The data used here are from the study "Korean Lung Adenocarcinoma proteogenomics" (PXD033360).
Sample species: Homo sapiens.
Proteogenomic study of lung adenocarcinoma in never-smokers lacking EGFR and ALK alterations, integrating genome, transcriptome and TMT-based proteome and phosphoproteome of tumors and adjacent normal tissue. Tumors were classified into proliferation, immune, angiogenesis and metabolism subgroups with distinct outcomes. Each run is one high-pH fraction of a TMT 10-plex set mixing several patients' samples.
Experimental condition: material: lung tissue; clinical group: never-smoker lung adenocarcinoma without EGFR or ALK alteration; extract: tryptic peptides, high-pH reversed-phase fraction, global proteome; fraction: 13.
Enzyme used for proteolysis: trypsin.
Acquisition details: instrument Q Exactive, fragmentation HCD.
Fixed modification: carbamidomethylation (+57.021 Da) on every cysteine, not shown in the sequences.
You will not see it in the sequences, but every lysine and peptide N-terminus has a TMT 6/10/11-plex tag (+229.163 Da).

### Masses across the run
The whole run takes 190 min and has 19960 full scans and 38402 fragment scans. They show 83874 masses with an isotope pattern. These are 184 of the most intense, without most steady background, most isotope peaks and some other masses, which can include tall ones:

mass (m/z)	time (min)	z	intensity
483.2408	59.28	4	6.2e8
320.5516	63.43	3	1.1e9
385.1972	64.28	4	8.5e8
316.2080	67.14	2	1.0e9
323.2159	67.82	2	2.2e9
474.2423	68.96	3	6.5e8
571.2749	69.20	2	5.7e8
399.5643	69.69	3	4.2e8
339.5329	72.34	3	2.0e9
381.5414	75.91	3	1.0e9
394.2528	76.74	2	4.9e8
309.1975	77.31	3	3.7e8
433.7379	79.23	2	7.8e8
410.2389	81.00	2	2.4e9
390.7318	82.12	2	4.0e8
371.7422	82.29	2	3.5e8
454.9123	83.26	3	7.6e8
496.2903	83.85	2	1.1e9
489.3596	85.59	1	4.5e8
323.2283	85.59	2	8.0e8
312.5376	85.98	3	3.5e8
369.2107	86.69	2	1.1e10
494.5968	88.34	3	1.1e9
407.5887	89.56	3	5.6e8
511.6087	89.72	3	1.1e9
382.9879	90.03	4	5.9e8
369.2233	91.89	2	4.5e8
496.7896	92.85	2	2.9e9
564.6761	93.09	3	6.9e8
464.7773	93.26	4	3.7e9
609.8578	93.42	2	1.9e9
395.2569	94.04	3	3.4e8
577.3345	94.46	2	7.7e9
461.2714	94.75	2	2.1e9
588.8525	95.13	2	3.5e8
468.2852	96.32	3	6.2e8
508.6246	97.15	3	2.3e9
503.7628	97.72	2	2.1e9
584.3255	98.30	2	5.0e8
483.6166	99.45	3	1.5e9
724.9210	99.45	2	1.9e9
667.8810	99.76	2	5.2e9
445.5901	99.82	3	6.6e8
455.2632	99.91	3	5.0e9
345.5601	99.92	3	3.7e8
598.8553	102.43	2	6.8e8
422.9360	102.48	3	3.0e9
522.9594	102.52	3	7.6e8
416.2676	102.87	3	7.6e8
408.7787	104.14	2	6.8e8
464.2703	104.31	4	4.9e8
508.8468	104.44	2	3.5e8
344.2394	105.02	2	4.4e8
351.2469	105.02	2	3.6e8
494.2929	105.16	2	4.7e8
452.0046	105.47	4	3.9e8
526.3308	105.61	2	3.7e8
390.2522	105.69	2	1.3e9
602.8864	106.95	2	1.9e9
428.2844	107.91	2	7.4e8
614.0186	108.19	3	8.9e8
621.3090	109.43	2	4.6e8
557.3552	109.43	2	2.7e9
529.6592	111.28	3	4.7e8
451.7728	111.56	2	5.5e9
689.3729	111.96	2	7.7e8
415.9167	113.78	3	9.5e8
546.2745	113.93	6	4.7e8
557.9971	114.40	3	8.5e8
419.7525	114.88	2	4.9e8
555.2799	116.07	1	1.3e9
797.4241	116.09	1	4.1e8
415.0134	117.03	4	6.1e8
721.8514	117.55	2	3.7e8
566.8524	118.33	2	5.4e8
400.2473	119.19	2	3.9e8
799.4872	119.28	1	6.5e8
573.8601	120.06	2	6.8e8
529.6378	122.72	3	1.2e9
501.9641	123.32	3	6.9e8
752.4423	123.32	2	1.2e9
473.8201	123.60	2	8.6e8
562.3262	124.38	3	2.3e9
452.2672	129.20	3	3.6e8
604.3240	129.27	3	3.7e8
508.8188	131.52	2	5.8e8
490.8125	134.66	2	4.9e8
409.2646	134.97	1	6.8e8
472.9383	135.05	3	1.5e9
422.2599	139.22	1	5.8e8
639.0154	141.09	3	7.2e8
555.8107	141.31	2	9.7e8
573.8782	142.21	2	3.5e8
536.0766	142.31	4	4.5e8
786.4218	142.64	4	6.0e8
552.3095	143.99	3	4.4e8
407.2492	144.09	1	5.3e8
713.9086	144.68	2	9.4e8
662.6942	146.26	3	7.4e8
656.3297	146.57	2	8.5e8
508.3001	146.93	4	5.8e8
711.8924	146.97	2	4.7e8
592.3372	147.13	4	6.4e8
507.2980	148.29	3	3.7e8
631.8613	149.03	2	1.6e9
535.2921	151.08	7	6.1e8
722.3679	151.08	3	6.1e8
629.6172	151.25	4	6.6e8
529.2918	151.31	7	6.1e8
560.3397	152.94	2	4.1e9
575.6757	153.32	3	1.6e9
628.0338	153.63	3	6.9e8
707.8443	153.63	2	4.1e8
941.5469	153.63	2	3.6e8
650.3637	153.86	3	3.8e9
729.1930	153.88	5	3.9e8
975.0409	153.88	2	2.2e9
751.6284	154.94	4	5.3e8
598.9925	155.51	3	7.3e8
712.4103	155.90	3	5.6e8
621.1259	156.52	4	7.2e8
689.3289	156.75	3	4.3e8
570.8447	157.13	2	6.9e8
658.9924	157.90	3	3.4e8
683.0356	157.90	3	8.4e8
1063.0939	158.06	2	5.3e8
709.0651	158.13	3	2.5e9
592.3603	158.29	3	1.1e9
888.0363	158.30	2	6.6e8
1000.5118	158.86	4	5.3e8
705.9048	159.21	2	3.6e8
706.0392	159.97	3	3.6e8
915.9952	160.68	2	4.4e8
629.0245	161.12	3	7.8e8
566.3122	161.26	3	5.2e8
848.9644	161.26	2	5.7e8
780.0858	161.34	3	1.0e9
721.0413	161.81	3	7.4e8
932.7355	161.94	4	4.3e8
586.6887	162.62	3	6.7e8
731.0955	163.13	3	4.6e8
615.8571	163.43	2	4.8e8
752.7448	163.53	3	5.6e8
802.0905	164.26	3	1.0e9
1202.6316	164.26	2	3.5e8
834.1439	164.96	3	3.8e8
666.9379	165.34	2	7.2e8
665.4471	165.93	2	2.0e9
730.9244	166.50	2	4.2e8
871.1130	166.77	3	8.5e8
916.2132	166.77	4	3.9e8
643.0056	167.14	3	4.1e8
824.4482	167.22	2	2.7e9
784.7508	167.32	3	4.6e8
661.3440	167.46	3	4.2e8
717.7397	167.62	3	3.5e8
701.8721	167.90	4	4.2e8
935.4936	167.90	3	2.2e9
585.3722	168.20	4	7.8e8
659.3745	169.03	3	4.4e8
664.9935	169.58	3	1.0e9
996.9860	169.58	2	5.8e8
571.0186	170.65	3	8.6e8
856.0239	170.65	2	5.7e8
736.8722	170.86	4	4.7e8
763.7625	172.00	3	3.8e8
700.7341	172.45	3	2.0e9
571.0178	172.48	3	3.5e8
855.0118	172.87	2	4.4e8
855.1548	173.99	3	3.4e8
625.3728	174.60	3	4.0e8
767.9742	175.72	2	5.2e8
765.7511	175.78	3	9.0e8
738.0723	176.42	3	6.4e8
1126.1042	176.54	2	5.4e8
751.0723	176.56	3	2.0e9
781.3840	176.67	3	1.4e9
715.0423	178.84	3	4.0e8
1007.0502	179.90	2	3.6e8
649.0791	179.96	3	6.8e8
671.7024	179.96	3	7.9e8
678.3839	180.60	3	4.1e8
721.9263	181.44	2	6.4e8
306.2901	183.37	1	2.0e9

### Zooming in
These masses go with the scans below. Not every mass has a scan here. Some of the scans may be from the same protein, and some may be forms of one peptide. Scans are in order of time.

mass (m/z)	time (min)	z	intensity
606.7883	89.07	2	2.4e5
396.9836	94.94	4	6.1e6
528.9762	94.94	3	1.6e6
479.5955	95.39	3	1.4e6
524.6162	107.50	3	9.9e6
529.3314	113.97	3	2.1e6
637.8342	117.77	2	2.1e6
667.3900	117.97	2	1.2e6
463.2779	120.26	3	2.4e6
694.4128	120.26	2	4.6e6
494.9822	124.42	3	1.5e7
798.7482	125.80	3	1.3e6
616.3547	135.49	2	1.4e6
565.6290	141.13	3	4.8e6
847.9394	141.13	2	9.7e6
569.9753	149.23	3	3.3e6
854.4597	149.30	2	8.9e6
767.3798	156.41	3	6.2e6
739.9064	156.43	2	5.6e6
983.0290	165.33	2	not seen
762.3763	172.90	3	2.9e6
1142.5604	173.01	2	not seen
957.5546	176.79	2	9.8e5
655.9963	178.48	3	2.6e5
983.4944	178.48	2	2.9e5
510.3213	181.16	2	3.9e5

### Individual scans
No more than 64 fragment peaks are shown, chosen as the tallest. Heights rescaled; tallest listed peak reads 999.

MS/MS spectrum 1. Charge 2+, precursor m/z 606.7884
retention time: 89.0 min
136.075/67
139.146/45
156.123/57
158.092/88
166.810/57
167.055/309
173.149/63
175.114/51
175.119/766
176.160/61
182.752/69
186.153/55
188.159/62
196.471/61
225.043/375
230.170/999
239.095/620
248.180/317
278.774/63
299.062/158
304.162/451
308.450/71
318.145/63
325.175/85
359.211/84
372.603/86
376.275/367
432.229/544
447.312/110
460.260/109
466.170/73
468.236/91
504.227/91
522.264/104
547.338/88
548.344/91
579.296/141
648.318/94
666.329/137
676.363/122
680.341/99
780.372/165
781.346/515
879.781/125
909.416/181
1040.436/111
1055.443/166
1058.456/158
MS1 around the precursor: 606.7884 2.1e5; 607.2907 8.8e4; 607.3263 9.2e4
Match: SDFSNEER (prob. 99%)
Assigned peaks:
m/z 158.092: y1-NH3+
m/z 175.119: y1+
m/z 230.170: whole tag
m/z 304.162: y2+
m/z 432.229: b2+
m/z 579.296: b3+
m/z 648.318: b4-H2O+
m/z 666.329: b4+
m/z 780.372: b5+
m/z 781.346: y6+
m/z 909.416: b6+

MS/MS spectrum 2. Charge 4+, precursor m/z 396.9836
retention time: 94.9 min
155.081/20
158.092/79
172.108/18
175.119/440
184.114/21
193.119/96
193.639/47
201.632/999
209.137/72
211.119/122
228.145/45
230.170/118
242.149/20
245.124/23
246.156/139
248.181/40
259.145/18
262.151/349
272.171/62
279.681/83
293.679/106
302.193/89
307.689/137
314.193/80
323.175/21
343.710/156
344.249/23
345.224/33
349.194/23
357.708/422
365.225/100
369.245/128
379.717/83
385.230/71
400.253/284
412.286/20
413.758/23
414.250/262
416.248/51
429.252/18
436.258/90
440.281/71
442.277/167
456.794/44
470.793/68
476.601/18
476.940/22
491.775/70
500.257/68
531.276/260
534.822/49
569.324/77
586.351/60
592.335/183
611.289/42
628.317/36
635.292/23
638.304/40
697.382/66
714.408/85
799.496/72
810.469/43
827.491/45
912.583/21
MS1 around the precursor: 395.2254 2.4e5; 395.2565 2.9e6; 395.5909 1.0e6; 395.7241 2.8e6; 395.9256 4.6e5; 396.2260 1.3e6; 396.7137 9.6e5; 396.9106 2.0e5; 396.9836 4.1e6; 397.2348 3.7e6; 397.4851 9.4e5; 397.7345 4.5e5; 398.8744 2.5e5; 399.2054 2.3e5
Match: RAEQLLQDARR (prob. 99%)
Assigned peaks:
m/z 158.092: y1-NH3+
m/z 175.119: y1+
m/z 193.119: y3-NH3++
m/z 193.639: b1++
m/z 201.632: y3++
m/z 228.145: int AR
m/z 230.170: whole tag
m/z 242.149: int QL
m/z 259.145: y4++
m/z 293.679: b3++
m/z 314.193: y2-NH3+
m/z 323.175: y5++
m/z 349.194: b4-NH3++
m/z 357.708: b4++
m/z 379.717: y6++
m/z 385.230: y3-NH3+
m/z 414.250: b5++
m/z 436.258: y7++
m/z 440.281: b2-NH3+
m/z 470.793: b6++
m/z 491.775: y8-NH3++
m/z 500.257: y4-NH3+
m/z 534.822: b7++
m/z 569.324: b3-NH3+
m/z 586.351: b3+
m/z 592.335: b8++
m/z 628.317: y5-NH3+
m/z 697.382: b4-NH3+
m/z 714.408: b4+
m/z 799.496: a5+
m/z 810.469: b5-NH3+
m/z 827.491: b5+

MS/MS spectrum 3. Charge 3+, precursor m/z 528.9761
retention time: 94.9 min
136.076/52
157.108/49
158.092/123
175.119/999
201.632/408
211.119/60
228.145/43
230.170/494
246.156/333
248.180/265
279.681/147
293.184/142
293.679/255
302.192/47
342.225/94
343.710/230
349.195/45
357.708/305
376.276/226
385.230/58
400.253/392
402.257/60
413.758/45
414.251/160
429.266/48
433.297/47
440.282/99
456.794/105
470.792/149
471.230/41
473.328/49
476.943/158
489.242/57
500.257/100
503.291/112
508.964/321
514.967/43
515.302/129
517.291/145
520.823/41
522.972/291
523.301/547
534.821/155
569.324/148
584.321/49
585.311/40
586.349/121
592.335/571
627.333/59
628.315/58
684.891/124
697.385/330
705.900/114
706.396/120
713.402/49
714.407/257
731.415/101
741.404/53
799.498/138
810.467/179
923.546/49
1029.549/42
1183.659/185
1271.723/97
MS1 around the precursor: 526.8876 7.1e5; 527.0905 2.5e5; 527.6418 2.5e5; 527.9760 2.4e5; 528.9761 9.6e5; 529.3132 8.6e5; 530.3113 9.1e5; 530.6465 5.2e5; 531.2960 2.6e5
The same neutral mass as scan 2, in a different charge state and at about the same time. Recurring here: that scan's b4+, b4++, b5++, b6++, b7++, b8++, y1+ and y3++.
Match: RAEQLLQDARR (prob. 99%)
Assigned peaks:
m/z 157.108: y1-H2O+
m/z 158.092: y1-NH3+
m/z 175.119: y1+
m/z 201.632: y3++
m/z 228.145: int AR
m/z 230.170: whole tag
m/z 293.679: b3++
m/z 349.195: b4-NH3++
m/z 357.708: b4++
m/z 385.230: y3-NH3+
m/z 402.257: y3+
m/z 414.251: b5++
m/z 440.282: b2-NH3+
m/z 470.792: b6++
m/z 471.230: int QDAR
m/z 500.257: y4-NH3+
m/z 522.972: p-H2O+++
m/z 523.301: p-NH3+++
m/z 534.821: b7++
m/z 569.324: b3-NH3+
m/z 586.349: b3+
m/z 592.335: b8++
m/z 627.333: y5-H2O+
m/z 628.315: y5-NH3+
m/z 697.385: b4-NH3+
m/z 705.900: b10++
m/z 706.396: b10++ 13C
m/z 714.407: b4+
m/z 741.404: y6-NH3+
m/z 810.467: b5-NH3+
m/z 923.546: b6-NH3+
m/z 1183.659: b8+

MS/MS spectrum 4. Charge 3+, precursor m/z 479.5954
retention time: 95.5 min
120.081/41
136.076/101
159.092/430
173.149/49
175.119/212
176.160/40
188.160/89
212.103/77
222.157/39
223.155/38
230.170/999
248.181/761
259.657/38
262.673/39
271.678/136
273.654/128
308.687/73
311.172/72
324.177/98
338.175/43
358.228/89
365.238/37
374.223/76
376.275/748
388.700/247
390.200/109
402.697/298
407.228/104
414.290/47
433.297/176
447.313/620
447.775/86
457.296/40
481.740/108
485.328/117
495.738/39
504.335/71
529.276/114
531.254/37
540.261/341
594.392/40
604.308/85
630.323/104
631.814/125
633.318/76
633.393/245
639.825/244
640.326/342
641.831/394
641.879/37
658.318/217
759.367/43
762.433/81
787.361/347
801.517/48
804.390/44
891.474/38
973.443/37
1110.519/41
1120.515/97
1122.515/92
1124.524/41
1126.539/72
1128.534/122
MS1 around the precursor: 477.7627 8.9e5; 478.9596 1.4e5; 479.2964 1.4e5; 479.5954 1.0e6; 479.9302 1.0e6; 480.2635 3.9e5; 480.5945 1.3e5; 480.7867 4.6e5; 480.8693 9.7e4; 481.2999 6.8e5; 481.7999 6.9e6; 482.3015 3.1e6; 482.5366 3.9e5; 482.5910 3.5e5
Match: CREEWAK (prob. 99%)
Assigned peaks:
m/z 159.092: imm W
m/z 230.170: whole tag
m/z 273.654: b2++
m/z 308.687: y3-NH3++
m/z 338.175: b3++
m/z 376.275: y1+
m/z 390.200: b1+
m/z 402.697: b4++
m/z 447.313: y2+
m/z 495.738: b5++
m/z 529.276: b2-NH3+
m/z 531.254: b6++
m/z 633.393: y3+
m/z 658.318: b3-NH3+
m/z 762.433: y4+
m/z 787.361: b4-NH3+
m/z 804.390: b4+
m/z 891.474: y5+
m/z 973.443: b5-NH3+

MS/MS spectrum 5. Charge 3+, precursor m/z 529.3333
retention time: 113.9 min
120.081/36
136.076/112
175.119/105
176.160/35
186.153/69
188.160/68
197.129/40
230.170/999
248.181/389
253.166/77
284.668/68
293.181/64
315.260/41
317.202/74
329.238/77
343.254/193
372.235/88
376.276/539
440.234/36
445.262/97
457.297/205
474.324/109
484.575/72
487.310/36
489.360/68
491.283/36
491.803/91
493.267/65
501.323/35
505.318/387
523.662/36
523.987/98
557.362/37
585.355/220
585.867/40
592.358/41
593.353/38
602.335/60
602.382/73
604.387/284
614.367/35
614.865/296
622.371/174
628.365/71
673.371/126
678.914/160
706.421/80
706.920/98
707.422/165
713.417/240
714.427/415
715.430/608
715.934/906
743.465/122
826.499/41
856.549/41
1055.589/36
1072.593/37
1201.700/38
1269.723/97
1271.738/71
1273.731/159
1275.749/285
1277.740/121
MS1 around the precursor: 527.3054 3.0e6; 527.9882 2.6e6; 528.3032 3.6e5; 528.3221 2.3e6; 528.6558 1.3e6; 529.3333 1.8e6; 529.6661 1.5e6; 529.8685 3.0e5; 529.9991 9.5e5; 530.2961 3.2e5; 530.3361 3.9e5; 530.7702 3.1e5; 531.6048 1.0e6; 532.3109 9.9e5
Match: LNQQLRVEK (prob. 99%)
Assigned peaks:
m/z 230.170: whole tag
m/z 253.166: y2++
m/z 315.260: a1+
m/z 343.254: b1+
m/z 372.235: y4-NH3++
m/z 376.276: y1+
m/z 457.297: b2+
m/z 487.310: y2-H2O+
m/z 491.803: b6++
m/z 501.323: y6++
m/z 505.318: y2+
m/z 557.362: a3+
m/z 585.355: b3+
m/z 604.387: y3+
m/z 622.371: y8++
m/z 713.417: b4+
m/z 743.465: y4-NH3+
m/z 826.499: b5+
m/z 856.549: y5-NH3+

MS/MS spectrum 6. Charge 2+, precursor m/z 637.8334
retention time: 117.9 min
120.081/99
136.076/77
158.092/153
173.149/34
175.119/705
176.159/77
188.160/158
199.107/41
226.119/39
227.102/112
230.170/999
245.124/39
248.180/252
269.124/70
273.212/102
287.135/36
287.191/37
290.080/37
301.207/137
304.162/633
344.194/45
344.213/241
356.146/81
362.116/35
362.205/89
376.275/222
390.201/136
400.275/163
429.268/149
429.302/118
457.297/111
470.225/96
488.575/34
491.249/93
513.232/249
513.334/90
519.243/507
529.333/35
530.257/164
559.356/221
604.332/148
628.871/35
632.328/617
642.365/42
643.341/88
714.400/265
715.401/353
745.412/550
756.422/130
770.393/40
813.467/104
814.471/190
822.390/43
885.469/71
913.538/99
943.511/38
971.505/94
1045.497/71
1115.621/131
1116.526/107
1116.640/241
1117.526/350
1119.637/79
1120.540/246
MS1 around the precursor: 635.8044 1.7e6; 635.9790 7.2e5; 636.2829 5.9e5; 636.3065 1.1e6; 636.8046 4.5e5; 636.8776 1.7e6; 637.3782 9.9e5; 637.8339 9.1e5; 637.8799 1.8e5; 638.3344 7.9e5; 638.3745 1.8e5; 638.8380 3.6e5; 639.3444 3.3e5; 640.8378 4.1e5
Match: CEILPEER (prob. 99%)
Assigned peaks:
m/z 158.092: y1-NH3+
m/z 175.119: y1+
m/z 199.107: int PE-CO
m/z 227.102: int PE
m/z 230.170: whole tag
m/z 287.135: y2-NH3+
m/z 304.162: y2+
m/z 356.146: int PEE
m/z 362.205: a1+
m/z 390.201: b1+
m/z 491.249: a2+
m/z 513.232: y4-NH3+
m/z 519.243: b2+
m/z 530.257: y4+
m/z 604.332: a3+
m/z 632.328: b3+
m/z 643.341: y5+
m/z 745.412: b4+
m/z 756.422: y6+
m/z 885.469: y7+
m/z 943.511: a6+
m/z 971.505: b6+

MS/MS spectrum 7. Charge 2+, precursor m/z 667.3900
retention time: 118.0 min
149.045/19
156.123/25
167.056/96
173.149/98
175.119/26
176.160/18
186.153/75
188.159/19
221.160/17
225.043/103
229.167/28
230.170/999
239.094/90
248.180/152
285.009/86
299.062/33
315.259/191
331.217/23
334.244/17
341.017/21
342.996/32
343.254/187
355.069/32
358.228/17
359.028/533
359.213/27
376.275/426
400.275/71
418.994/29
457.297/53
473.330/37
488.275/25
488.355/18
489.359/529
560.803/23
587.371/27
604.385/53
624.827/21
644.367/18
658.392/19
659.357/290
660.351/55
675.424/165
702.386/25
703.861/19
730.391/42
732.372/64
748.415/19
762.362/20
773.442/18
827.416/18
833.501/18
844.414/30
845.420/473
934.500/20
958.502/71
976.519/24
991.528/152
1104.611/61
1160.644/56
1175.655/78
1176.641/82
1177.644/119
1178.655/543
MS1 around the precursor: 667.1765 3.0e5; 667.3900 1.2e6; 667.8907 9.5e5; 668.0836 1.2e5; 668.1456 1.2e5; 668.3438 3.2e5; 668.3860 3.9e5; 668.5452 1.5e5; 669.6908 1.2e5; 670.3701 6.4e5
Match: IGGSDADIK (prob. 99%)
Assigned peaks:
m/z 230.170: whole tag
m/z 315.259: a1+
m/z 343.254: b1+
m/z 376.275: y1+
m/z 400.275: b2+
m/z 457.297: b3+
m/z 489.359: y2+
m/z 604.385: y3+
m/z 659.357: b5+
m/z 675.424: y4+
m/z 730.391: b6+
m/z 827.416: b7-H2O+
m/z 845.420: b7+
m/z 934.500: y7+
m/z 958.502: b8+
m/z 991.528: y8+

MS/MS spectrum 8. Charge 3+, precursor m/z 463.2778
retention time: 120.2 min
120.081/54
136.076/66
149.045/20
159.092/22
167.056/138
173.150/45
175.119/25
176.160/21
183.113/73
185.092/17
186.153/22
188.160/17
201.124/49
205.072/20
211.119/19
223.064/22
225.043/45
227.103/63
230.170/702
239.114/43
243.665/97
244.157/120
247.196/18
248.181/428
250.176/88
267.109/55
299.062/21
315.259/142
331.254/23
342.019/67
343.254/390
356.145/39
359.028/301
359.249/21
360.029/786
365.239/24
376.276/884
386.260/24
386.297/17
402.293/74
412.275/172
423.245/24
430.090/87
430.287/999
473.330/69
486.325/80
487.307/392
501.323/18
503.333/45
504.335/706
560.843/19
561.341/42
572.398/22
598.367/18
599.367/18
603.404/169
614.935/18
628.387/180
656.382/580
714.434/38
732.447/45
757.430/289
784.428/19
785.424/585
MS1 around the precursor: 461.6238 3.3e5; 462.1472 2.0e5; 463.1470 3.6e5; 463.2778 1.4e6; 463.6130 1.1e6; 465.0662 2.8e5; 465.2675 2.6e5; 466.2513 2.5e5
Match: LSPEEVQK (prob. 99%)
Assigned peaks:
m/z 185.092: int SP
m/z 227.103: int PE
m/z 230.170: whole tag
m/z 244.157: y2-NH3++
m/z 315.259: a1+
m/z 343.254: b1+
m/z 356.145: int PEE
m/z 359.249: y1-NH3+
m/z 376.276: y1+
m/z 402.293: a2+
m/z 412.275: b2-H2O+
m/z 430.287: b2+
m/z 486.325: y2-H2O+
m/z 487.307: y2-NH3+
m/z 504.335: y2+
m/z 603.404: y3+
m/z 628.387: a4+
m/z 656.382: b4+
m/z 714.434: y4-H2O+
m/z 732.447: y4+
m/z 757.430: a5+
m/z 785.424: b5+

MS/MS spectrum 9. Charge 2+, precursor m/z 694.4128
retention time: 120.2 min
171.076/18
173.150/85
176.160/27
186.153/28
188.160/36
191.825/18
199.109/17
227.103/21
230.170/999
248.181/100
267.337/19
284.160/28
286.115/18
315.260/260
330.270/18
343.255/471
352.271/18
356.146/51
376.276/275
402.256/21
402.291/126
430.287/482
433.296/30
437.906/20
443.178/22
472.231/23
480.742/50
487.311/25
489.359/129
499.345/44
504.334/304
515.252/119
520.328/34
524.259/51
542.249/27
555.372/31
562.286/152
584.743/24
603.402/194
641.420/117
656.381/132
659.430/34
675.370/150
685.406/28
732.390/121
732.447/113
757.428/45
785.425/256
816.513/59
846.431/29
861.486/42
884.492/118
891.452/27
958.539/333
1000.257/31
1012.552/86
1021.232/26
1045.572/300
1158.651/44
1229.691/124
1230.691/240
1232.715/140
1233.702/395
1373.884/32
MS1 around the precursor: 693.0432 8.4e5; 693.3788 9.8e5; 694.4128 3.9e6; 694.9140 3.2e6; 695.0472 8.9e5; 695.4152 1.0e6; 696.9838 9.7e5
The same neutral mass as scan 8, at another charge and at about the same time. Recurring here: scan 8's b1+, b2+, b4+, b5+, y1+, y2+, y3+ and y4+.
Match: LSPEEVQK (prob. 99%)
Assigned peaks:
m/z 199.109: int PE-CO
m/z 227.103: int PE
m/z 230.170: whole tag
m/z 315.260: a1+
m/z 343.255: b1+
m/z 356.146: int PEE
m/z 376.276: y1+
m/z 402.291: a2+
m/z 430.287: b2+
m/z 443.178: int SPEE
m/z 487.311: y2-NH3+
m/z 499.345: a3+
m/z 504.334: y2+
m/z 603.402: y3+
m/z 656.381: b4+
m/z 685.406: p-H2O++
m/z 732.447: y4+
m/z 757.428: a5+
m/z 785.425: b5+
m/z 861.486: y5+
m/z 884.492: b6+
m/z 958.539: y6+
m/z 1012.552: b7+
m/z 1045.572: y7+

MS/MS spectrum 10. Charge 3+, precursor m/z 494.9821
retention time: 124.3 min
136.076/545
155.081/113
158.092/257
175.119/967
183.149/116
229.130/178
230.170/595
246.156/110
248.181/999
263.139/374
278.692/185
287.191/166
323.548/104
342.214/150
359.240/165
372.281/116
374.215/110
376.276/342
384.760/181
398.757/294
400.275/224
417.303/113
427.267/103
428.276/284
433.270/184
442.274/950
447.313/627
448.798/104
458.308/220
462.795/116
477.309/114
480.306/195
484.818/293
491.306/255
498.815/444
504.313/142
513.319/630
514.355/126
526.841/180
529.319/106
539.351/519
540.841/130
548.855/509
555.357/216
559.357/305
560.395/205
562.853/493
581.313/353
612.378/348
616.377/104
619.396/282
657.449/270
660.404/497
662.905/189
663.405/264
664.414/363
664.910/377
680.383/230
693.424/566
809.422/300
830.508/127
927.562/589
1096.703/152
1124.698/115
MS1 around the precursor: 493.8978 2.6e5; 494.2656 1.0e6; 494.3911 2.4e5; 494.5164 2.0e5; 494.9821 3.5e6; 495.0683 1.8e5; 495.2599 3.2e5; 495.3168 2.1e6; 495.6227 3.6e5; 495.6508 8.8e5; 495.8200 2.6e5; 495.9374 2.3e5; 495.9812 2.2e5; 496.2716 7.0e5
Match: GIRPGLTTVLAR (prob. 99%)
Assigned peaks:
m/z 158.092: y1-NH3+
m/z 175.119: y1+
m/z 229.130: y2-NH3+
m/z 230.170: whole tag
m/z 246.156: y2+
m/z 278.692: b3++
m/z 287.191: b1+
m/z 342.214: y3-NH3+
m/z 359.240: y3+
m/z 372.281: a2+
m/z 400.275: b2+
m/z 458.308: y4+
m/z 462.795: b7++
m/z 504.313: b8-H2O++
m/z 513.319: b8++
m/z 539.351: b3-NH3+
m/z 559.357: y5+
m/z 562.853: b9++
m/z 619.396: b10++
m/z 660.404: y6+
m/z 693.424: b5-NH3+
m/z 830.508: y8+
m/z 927.562: y9+
m/z 1096.703: a9+
m/z 1124.698: b9+

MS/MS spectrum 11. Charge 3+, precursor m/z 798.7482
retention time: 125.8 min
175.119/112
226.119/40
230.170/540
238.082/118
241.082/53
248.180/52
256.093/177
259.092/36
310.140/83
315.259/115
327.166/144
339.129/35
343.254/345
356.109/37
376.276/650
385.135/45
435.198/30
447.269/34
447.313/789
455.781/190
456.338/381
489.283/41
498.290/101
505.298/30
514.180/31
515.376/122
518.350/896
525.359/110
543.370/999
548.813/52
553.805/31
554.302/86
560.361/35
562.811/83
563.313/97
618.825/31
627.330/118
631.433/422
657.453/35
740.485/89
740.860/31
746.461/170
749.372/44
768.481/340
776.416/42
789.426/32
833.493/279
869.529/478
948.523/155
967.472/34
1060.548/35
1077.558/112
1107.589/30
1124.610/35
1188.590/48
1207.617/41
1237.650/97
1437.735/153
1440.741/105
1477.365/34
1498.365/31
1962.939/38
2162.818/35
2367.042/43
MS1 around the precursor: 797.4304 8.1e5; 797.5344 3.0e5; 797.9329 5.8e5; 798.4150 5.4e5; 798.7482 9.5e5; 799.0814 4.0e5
Match: LLSPQM[Oxidation]SGEEEDSDLAAK (prob. 90%)
Assigned peaks:
m/z 226.119: int PQ
m/z 230.170: whole tag
m/z 241.082: int EE-H2O
m/z 259.092: int EE
m/z 315.259: a1+
m/z 343.254: b1+
m/z 376.276: y1+
m/z 447.313: y2+
m/z 456.338: b2+
m/z 515.376: a3+
m/z 518.350: y3+
m/z 525.359: b3-H2O+
m/z 543.370: b3+
m/z 631.433: y4+
m/z 740.485: a5+
m/z 746.461: y5+
m/z 768.481: b5+
m/z 833.493: y6+
m/z 948.523: y7+
m/z 1077.558: y8+
m/z 1124.610: b9-CH4SO+

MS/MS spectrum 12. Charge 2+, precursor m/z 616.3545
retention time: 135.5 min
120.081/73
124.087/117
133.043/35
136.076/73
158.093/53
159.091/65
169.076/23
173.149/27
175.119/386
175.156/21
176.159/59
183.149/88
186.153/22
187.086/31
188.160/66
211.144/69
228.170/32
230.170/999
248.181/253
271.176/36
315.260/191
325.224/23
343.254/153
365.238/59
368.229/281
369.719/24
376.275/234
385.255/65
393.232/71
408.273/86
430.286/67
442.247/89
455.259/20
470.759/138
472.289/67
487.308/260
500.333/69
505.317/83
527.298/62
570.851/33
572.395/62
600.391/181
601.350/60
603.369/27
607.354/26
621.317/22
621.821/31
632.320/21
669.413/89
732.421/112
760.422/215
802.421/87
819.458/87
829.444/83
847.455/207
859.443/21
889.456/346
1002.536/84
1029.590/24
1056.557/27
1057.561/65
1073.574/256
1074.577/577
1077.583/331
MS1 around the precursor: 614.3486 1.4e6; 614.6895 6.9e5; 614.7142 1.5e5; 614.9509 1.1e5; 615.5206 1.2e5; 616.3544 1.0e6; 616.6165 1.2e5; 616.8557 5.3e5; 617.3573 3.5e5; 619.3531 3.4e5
Match: ISGICSPLR (prob. 99%)
Assigned peaks:
m/z 133.043: imm C(cam)
m/z 158.093: y1-NH3+
m/z 175.119: y1+
m/z 230.170: whole tag
m/z 271.176: y2-NH3+
m/z 315.260: a1+
m/z 343.254: b1+
m/z 368.229: y3-NH3+
m/z 385.255: y3+
m/z 430.286: b2+
m/z 455.259: y4-NH3+
m/z 472.289: y4+
m/z 487.308: b3+
m/z 572.395: a4+
m/z 600.391: b4+
m/z 607.354: p-H2O++
m/z 632.320: y5+
m/z 760.422: b5+
m/z 802.421: y7+
m/z 819.458: a6+
m/z 829.444: b6-H2O+
m/z 847.455: b6+
m/z 889.456: y8+

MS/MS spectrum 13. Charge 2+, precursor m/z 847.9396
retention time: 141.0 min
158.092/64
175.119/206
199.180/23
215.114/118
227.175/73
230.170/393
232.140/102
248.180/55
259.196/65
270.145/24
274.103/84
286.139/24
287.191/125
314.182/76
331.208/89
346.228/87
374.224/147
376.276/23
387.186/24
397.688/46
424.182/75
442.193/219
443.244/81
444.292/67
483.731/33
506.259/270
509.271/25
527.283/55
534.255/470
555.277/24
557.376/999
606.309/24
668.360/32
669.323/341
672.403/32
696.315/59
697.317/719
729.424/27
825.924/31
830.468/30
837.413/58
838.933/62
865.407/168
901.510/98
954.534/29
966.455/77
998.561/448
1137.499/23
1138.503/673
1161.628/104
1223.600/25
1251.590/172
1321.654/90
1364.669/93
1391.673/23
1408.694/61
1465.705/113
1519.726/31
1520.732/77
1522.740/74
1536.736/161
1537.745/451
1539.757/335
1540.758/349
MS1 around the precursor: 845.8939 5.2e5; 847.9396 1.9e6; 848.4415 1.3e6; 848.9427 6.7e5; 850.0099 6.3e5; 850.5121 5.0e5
Match: GSCYPATGDLLVGR (prob. 99%)
Assigned peaks:
m/z 158.092: y1-NH3+
m/z 175.119: y1+
m/z 199.180: int LL-CO
m/z 215.114: y2-NH3+
m/z 227.175: int LL
m/z 230.170: whole tag
m/z 232.140: y2+
m/z 259.196: a1+
m/z 270.145: int PAT
m/z 274.103: int TGD
m/z 286.139: int GDL
m/z 287.191: b1+
m/z 314.182: y3-NH3+
m/z 331.208: y3+
m/z 346.228: a2+
m/z 374.224: b2+
m/z 387.186: int TGDL
m/z 442.193: int PATGD
m/z 444.292: y4+
m/z 506.259: a3+
m/z 534.255: b3+
m/z 555.277: int PATGDL
m/z 557.376: y5+
m/z 669.323: a4+
m/z 672.403: y6+
m/z 697.317: b4+
m/z 729.424: y7+
m/z 830.468: y8+
m/z 837.413: a6+
m/z 838.933: p-H2O++
m/z 865.407: b6+
m/z 901.510: y9+
m/z 966.455: b7+
m/z 998.561: y10+
m/z 1138.503: b9+
m/z 1161.628: y11+
m/z 1251.590: b10+
m/z 1321.654: y12+
m/z 1364.669: b11+
m/z 1391.673: y13-NH3+
m/z 1408.694: y13+

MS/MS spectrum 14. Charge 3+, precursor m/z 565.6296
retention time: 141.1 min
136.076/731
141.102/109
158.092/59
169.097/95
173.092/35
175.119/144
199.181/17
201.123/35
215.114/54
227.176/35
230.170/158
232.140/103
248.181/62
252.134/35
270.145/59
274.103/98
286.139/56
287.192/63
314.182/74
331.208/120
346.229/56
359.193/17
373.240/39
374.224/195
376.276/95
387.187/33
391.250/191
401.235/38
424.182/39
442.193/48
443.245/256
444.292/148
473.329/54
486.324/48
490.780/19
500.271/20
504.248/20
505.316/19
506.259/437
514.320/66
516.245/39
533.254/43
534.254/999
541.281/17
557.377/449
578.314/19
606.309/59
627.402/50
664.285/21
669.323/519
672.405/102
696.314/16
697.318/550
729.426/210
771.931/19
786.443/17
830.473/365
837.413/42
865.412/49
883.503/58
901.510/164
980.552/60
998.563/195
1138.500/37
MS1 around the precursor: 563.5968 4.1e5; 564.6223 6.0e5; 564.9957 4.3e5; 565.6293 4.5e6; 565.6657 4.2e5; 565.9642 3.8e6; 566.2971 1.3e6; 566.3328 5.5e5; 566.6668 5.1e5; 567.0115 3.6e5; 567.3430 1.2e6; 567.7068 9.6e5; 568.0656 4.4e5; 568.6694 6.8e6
Same neutral mass as scan 13, at another charge and at about the same time. Shared peaks include scan 13's y3+, y4+, y5+, y6+, y7+, y8+, y9+ and y10+.
Match: GSCYPATGDLLVGR (prob. 99%)
Assigned peaks:
m/z 136.076: imm Y
m/z 141.102: int PA-CO
m/z 158.092: y1-NH3+
m/z 169.097: int PA
m/z 173.092: int AT
m/z 175.119: y1+
m/z 199.181: int LL-CO
m/z 215.114: y2-NH3+
m/z 227.176: int LL
m/z 230.170: whole tag
m/z 232.140: y2+
m/z 252.134: int PAT-H2O
m/z 270.145: int PAT
m/z 274.103: int TGD
m/z 286.139: int GDL
m/z 287.192: b1+
m/z 314.182: y3-NH3+
m/z 331.208: y3+
m/z 346.229: a2+
m/z 374.224: b2+
m/z 387.187: int TGDL
m/z 442.193: int PATGD
m/z 444.292: y4+
m/z 490.780: y10-H2O++
m/z 506.259: a3+
m/z 516.245: b3-H2O+
m/z 534.254: b3+
m/z 557.377: y5+
m/z 669.323: a4+
m/z 672.405: y6+
m/z 697.318: b4+
m/z 729.426: y7+
m/z 830.473: y8+
m/z 837.413: a6+
m/z 865.412: b6+
m/z 883.503: y9-H2O+
m/z 901.510: y9+
m/z 980.552: y10-H2O+
m/z 998.563: y10+
m/z 1138.500: b9+

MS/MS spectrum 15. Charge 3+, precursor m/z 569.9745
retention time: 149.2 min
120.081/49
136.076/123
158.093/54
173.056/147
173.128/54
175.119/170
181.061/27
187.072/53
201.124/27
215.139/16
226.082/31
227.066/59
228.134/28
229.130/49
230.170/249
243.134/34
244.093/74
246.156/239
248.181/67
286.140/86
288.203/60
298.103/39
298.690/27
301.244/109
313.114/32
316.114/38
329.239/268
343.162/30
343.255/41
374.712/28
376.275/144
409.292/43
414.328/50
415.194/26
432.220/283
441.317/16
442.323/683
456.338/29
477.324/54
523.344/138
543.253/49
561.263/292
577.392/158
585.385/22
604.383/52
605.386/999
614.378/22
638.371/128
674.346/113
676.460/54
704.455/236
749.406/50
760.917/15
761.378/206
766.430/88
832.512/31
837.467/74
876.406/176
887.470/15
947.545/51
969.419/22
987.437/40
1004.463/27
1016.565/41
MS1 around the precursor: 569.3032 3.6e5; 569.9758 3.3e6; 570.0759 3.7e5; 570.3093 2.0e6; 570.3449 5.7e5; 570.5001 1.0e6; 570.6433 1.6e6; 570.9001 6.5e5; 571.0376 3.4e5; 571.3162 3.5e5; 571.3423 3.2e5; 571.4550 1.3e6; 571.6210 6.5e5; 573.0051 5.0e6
Match: VLYVQDSLEGEAR (prob. 99%)
Assigned peaks:
m/z 136.076: imm Y
m/z 158.093: y1-NH3+
m/z 173.128: int SL-CO
m/z 175.119: y1+
m/z 187.072: int EG
m/z 201.124: int SL
m/z 215.139: int LE-CO
m/z 228.134: int VQ
m/z 229.130: y2-NH3+
m/z 230.170: whole tag
m/z 243.134: int LE
m/z 244.093: int QD
m/z 246.156: y2+
m/z 298.103: int EGE-H2O
m/z 301.244: a1+
m/z 316.114: int EGE
m/z 329.239: b1+
m/z 343.162: int VQD
m/z 414.328: a2+
m/z 415.194: y4-NH3+
m/z 432.220: y4+
m/z 442.323: b2+
m/z 543.253: y5-H2O+
m/z 561.263: y5+
m/z 577.392: a3+
m/z 605.386: b3+
m/z 674.346: y6+
m/z 676.460: a4+
m/z 704.455: b4+
m/z 761.378: y7+
m/z 832.512: b5+
m/z 876.406: y8+
m/z 947.545: b6+
m/z 987.437: y9-NH3+
m/z 1004.463: y9+
m/z 1016.565: b7-H2O+

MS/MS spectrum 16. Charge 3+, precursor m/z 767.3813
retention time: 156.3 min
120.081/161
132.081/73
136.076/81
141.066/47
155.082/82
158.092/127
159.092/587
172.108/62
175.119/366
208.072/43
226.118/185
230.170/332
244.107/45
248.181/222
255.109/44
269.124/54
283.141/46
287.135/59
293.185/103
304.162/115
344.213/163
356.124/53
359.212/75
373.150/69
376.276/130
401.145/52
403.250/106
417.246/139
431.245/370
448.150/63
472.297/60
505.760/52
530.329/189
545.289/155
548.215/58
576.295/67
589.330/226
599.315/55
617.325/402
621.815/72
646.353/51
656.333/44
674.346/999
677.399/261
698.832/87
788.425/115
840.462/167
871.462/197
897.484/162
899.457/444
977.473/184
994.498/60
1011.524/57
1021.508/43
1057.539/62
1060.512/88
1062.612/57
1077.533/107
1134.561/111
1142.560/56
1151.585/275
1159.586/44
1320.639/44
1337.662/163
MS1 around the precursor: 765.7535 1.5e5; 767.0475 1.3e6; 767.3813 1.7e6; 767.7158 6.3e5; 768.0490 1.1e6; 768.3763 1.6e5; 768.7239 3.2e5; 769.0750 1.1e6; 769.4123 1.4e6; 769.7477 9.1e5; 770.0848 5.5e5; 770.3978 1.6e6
Match: NSWGPQWGM[Oxidation]NGYFLIER (prob. 90%)
Assigned peaks:
m/z 120.081: imm F
m/z 136.076: imm Y
m/z 155.082: int GP
m/z 158.092: y1-NH3+
m/z 159.092: imm W
m/z 175.119: y1+
m/z 226.118: int PQ
m/z 230.170: whole tag
m/z 244.107: int WG
m/z 283.141: int GPQ
m/z 287.135: y2-NH3+
m/z 304.162: y2+
m/z 344.213: b1+
m/z 403.250: a2+
m/z 417.246: y3+
m/z 431.245: b2+
m/z 530.329: y4+
m/z 589.330: a3+
m/z 599.315: b3-H2O+
m/z 617.325: b3+
m/z 646.353: a4+
m/z 656.333: b4-H2O+
m/z 674.346: b4+
m/z 677.399: y5+
m/z 840.462: y6+
m/z 871.462: a6+
m/z 897.484: y7+
m/z 899.457: b6+
m/z 994.498: y8-NH3+
m/z 1011.524: y8+
m/z 1142.560: b8+
m/z 1151.585: y10-CH4SO+
m/z 1337.662: y11-CH4SO+

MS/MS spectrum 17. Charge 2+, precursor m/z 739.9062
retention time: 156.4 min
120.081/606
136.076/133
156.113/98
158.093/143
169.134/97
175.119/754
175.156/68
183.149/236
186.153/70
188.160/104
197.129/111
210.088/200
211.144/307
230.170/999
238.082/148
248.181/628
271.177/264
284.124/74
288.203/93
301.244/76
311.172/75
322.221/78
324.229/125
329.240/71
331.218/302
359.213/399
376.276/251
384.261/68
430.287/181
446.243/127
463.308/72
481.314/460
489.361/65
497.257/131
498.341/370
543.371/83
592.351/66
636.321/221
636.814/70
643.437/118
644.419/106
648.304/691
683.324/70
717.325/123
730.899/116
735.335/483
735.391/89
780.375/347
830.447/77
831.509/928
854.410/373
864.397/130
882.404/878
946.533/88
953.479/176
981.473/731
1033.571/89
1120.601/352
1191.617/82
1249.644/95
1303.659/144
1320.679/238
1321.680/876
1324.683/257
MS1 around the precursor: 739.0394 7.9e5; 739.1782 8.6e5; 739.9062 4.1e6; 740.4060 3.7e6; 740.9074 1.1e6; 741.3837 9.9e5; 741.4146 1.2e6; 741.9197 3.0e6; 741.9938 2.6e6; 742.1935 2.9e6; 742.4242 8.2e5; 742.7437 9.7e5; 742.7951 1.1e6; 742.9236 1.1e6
Match: ESSDSFVPLLR (prob. 99%)
Assigned peaks:
m/z 120.081: imm F
m/z 158.093: y1-NH3+
m/z 169.134: int VP-CO
m/z 175.119: y1+
m/z 183.149: int PL-CO
m/z 197.129: int VP
m/z 211.144: int PL
m/z 230.170: whole tag
m/z 271.177: y2-NH3+
m/z 288.203: y2+
m/z 324.229: int PLL
m/z 331.218: a1+
m/z 359.213: b1+
m/z 384.261: y3-NH3+
m/z 446.243: b2+
m/z 481.314: y4-NH3+
m/z 498.341: y4+
m/z 648.304: b4+
m/z 717.325: b5-H2O+
m/z 730.899: p-H2O++
m/z 735.335: b5+
m/z 831.509: y7+
m/z 854.410: a6+
m/z 864.397: b6-H2O+
m/z 882.404: b6+
m/z 946.533: y8+
m/z 953.479: a7+
m/z 981.473: b7+
m/z 1033.571: y9+
m/z 1120.601: y10+
m/z 1191.617: b9+

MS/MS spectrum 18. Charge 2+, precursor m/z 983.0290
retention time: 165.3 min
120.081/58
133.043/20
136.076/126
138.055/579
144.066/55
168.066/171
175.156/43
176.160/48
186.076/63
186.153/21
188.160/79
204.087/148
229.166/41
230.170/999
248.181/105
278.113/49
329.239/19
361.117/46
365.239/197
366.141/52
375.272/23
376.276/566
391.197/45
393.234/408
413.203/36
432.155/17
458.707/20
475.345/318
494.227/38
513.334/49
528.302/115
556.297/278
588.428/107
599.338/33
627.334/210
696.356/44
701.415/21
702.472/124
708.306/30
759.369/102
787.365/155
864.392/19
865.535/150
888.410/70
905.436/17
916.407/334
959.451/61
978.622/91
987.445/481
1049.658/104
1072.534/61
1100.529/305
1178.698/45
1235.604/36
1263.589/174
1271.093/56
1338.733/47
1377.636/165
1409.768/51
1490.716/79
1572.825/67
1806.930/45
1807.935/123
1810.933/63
Match: YYACEALYNIVK (prob. 99%)
Assigned peaks:
m/z 133.043: imm C(cam)
m/z 136.076: imm Y
m/z 230.170: whole tag
m/z 278.113: int YN
m/z 361.117: int ACE
m/z 365.239: a1+
m/z 376.276: y1+
m/z 391.197: int LYN
m/z 393.234: b1+
m/z 432.155: int ACEA
m/z 475.345: y2+
m/z 528.302: a2+
m/z 556.297: b2+
m/z 588.428: y3+
m/z 599.338: a3+
m/z 627.334: b3+
m/z 702.472: y4+
m/z 759.369: a4+
m/z 787.365: b4+
m/z 865.535: y5+
m/z 888.410: a5+
m/z 916.407: b5+
m/z 959.451: a6+
m/z 978.622: y6+
m/z 987.445: b6+
m/z 1049.658: y7+
m/z 1072.534: a7+
m/z 1100.529: b7+
m/z 1178.698: y8+
m/z 1235.604: a8+
m/z 1263.589: b8+
m/z 1338.733: y9+
m/z 1377.636: b9+
m/z 1409.768: y10+
m/z 1490.716: b10+
m/z 1572.825: y11+

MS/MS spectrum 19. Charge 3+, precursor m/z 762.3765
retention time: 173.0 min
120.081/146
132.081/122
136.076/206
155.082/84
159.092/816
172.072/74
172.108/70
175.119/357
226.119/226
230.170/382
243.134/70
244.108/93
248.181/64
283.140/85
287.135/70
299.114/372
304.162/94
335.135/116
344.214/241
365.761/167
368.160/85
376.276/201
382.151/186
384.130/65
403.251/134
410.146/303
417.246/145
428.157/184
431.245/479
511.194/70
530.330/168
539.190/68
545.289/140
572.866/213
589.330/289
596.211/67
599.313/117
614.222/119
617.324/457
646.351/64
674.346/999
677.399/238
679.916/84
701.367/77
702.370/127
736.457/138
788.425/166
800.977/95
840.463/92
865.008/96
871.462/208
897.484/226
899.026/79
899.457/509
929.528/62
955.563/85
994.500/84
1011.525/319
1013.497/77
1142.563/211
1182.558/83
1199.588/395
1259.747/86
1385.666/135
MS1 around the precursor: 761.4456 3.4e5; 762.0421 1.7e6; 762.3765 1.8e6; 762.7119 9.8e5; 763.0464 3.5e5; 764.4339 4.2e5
Match: NSWGPQWGMNGYFLIER selected as M+1 (prob. 99%)
Assigned peaks:
m/z 120.081: imm F
m/z 136.076: imm Y
m/z 155.082: int GP
m/z 159.092: imm W
m/z 172.072: int NG
m/z 175.119: y1+
m/z 226.119: int PQ
m/z 230.170: whole tag
m/z 243.134: int IE
m/z 244.108: int WG
m/z 283.140: int GPQ
m/z 287.135: y2-NH3+
m/z 304.162: y2+
m/z 335.135: int NGY
m/z 344.214: b1+
m/z 368.160: int GYF
m/z 403.251: a2+
m/z 417.246: y3+
m/z 431.245: b2+
m/z 530.330: y4+
m/z 589.330: a3+
m/z 599.313: b3-H2O+
m/z 617.324: b3+
m/z 646.351: a4+
m/z 674.346: b4+
m/z 677.399: y5+
m/z 840.463: y6+
m/z 871.462: a6+
m/z 897.484: y7+
m/z 899.457: b6+
m/z 994.500: y8-NH3+
m/z 1011.525: y8+
m/z 1142.563: b8+
m/z 1182.558: y10-NH3+
m/z 1199.588: y10+
m/z 1385.666: y11+

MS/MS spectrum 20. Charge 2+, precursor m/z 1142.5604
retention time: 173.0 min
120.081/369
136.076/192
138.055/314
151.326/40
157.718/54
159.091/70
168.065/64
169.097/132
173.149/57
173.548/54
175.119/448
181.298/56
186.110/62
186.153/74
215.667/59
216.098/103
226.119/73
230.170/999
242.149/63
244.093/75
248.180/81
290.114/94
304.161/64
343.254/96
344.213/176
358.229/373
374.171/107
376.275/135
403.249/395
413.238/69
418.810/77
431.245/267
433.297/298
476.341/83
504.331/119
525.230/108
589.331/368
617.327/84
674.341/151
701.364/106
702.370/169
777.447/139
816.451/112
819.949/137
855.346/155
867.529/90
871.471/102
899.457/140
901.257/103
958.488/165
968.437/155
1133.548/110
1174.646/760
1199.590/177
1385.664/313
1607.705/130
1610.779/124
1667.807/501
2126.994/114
Relative to scan 16, this peptide measures about 16.02 Da lighter. Shared peaks include scan 16's b1+, b2+, b3+, b4+, b6+, y1+ and y2+.
Match: NSWGPQWGMNGYFLIER (prob. 99%)
Assigned peaks:
m/z 120.081: imm F
m/z 136.076: imm Y
m/z 159.091: imm W
m/z 175.119: y1+
m/z 226.119: int PQ
m/z 230.170: whole tag
m/z 304.161: y2+
m/z 344.213: b1+
m/z 403.249: a2+
m/z 413.238: b2-H2O+
m/z 431.245: b2+
m/z 589.331: a3+
m/z 617.327: b3+
m/z 674.341: b4+
m/z 899.457: b6+
m/z 1133.548: p-H2O++
m/z 1199.590: y10+
m/z 1385.664: y11+
m/z 1610.779: y13+
m/z 1667.807: y14+

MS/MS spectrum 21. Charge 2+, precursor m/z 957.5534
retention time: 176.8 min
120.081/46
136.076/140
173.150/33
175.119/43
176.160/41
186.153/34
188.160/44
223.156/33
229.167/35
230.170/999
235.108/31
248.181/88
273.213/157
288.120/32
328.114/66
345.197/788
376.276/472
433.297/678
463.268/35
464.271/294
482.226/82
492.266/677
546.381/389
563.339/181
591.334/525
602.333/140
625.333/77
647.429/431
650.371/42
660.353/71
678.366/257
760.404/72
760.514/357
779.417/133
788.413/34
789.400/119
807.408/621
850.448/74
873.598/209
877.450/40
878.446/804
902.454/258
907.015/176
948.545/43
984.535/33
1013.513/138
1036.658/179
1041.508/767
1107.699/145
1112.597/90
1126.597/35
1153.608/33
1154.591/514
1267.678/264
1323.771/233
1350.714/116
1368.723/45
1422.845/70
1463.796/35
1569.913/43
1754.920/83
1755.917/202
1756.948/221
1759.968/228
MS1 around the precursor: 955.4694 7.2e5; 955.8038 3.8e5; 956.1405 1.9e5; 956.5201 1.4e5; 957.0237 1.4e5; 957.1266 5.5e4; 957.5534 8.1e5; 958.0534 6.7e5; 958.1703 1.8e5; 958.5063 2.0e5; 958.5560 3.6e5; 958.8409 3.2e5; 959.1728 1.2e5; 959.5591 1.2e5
Match: DFVSEAYLITLGK (prob. 60%); alternatively DFVSEAYLLTLGK (prob. 35%)
Assigned peaks for the first candidate:
m/z 120.081: imm F
m/z 136.076: imm Y
m/z 230.170: whole tag
m/z 235.108: int AY
m/z 288.120: int SEA
m/z 345.197: b1+
m/z 376.276: y1+
m/z 433.297: y2+
m/z 464.271: a2+
m/z 492.266: b2+
m/z 546.381: y3+
m/z 563.339: a3+
m/z 591.334: b3+
m/z 647.429: y4+
m/z 650.371: a4+
m/z 660.353: b4-H2O+
m/z 678.366: b4+
m/z 760.514: y5+
m/z 779.417: a5+
m/z 789.400: b5-H2O+
m/z 807.408: b5+
m/z 850.448: a6+
m/z 873.598: y6+
m/z 878.446: b6+
m/z 948.545: p-H2O++
m/z 1013.513: a7+
m/z 1036.658: y7+
m/z 1041.508: b7+
m/z 1107.699: y8+
m/z 1126.597: a8+
m/z 1154.591: b8+
m/z 1267.678: b9+
m/z 1323.771: y10+
m/z 1350.714: b10-H2O+
m/z 1368.723: b10+
m/z 1422.845: y11+
m/z 1463.796: b11-H2O+
m/z 1569.913: y12+

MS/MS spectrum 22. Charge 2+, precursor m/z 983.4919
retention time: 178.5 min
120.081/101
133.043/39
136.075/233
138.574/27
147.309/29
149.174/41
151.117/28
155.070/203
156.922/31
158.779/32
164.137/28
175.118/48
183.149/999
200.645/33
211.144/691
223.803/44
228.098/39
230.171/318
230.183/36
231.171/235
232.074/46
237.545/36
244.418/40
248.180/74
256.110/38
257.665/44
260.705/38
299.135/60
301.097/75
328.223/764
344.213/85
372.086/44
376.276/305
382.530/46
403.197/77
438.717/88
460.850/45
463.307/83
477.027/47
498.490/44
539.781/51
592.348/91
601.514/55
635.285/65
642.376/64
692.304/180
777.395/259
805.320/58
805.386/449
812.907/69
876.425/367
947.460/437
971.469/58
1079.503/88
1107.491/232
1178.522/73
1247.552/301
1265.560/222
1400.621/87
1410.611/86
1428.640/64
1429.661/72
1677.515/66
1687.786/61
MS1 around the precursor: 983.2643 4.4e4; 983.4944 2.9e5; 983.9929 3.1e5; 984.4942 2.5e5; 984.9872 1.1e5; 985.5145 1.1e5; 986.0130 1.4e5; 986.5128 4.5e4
Match: NMCGLAACASYPIPLV (prob. 99%)
Assigned peaks:
m/z 133.043: imm C(cam)
m/z 136.075: imm Y
m/z 183.149: int PI-CO
m/z 211.144: int PI
m/z 230.171: whole tag
m/z 231.171: y2+
m/z 232.074: int AC
m/z 328.223: y3+
m/z 344.213: b1+
m/z 635.285: b3+
m/z 692.304: b4+
m/z 777.395: a5+
m/z 805.386: b5+
m/z 876.425: b6+
m/z 947.460: b7+
m/z 1079.503: a8+
m/z 1107.491: b8+
m/z 1178.522: b9+
m/z 1247.552: b10-H2O+
m/z 1265.560: b10+
m/z 1400.621: a11+
m/z 1410.611: b11-H2O+
m/z 1428.640: b11+

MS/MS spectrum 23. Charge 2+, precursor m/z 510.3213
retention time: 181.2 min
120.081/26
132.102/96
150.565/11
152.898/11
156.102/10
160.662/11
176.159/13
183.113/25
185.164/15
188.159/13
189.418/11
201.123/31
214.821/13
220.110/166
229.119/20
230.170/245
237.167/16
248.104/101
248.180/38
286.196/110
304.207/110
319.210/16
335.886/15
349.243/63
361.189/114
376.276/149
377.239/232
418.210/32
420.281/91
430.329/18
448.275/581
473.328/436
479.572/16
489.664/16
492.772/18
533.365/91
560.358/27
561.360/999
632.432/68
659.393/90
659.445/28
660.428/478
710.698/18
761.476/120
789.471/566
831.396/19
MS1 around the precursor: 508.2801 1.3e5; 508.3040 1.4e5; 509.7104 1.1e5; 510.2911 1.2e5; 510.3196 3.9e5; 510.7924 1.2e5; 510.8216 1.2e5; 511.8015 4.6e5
Match: FALVEVI (prob. 98%)
Assigned peaks:
m/z 120.081: imm F
m/z 132.102: y1+
m/z 201.123: int VE-CO
m/z 229.119: int VE
m/z 230.170: whole tag
m/z 349.243: a1+
m/z 377.239: b1+
m/z 420.281: a2+
m/z 448.275: b2+
m/z 533.365: a3+
m/z 561.360: b3+
m/z 632.432: a4+
m/z 660.428: b4+
m/z 761.476: a5+
m/z 789.471: b5+

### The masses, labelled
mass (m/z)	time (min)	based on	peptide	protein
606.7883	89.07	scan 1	SDFSNEER	C1S (or a close relative)
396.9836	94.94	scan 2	RAEQLLQDARR	LAMB2
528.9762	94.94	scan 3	RAEQLLQDARR	LAMB2
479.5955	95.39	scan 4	CREEWAK	PUS7
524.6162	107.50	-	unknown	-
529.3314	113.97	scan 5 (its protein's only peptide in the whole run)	LNQQLRVEK	MMP19 (rests on one peptide)
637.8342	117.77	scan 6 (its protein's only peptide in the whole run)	CEILPEER	TBCE (rests on one peptide)
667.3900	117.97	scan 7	IGGSDADIK	C1S
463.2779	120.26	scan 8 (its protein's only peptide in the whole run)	LSPEEVQK	CORO7 (or a close relative) (rests on one peptide)
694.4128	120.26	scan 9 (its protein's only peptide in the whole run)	LSPEEVQK	CORO7 (or a close relative) (rests on one peptide)
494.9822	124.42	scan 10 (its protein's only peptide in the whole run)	GIRPGLTTVLAR	DNAJC11 (rests on one peptide)
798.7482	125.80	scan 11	LLSPQM[Oxidation]SGEEEDSDLAAK	HTT
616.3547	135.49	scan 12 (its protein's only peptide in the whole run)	ISGICSPLR	LRRK2 (rests on one peptide)
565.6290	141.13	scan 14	GSCYPATGDLLVGR	LAMB2
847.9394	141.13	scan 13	GSCYPATGDLLVGR	LAMB2
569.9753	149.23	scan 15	VLYVQDSLEGEAR	PREP
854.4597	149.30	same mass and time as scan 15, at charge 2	VLYVQDSLEGEAR	PREP
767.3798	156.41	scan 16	NSWGPQWGM[Oxidation]NGYFLIER	CTSH
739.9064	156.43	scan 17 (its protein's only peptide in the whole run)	ESSDSFVPLLR	GALNT12 (rests on one peptide)
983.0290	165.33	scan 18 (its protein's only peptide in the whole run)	YYACEALYNIVK	VAC14 (rests on one peptide)
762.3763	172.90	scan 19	NSWGPQWGMNGYFLIER selected as M+1	CTSH
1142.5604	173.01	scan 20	NSWGPQWGMNGYFLIER	CTSH
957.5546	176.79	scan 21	DFVSEAYLITLGK (I or L uncertain)	CYFIP1 (or a close relative)
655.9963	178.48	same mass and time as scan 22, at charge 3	NMCGLAACASYPIPLV	CTSH
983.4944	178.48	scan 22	NMCGLAACASYPIPLV	CTSH
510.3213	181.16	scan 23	FALVEVI	CYFIP1

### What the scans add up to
- Scans 1 and 7: 2 peptides of Complement C1s subcomponent (C1S, P09871). These scans cover residues 112-119 and 439-447 of its 688 residues. 1 of the peptides could also come from a close relative.
- Scans 2, 3, 13 and 14: 2 peptides of Laminin subunit beta-2 (LAMB2, P55268). These scans cover residues 45-58 and 1582-1592 of its 1798 residues.
- Scans 16, 19, 20 and 22: 2 peptides of Pro-cathepsin H (CTSH, P09668). These scans cover residues 301-317 and 320-335 of its 335 residues.
- Scans 21 and 23: 2 peptides of Cytoplasmic FMR1-interacting protein 1 (CYFIP1, Q7L576). These scans cover residues 151-163 and 449-455 of its 1253 residues. 1 of the peptides could also come from a close relative.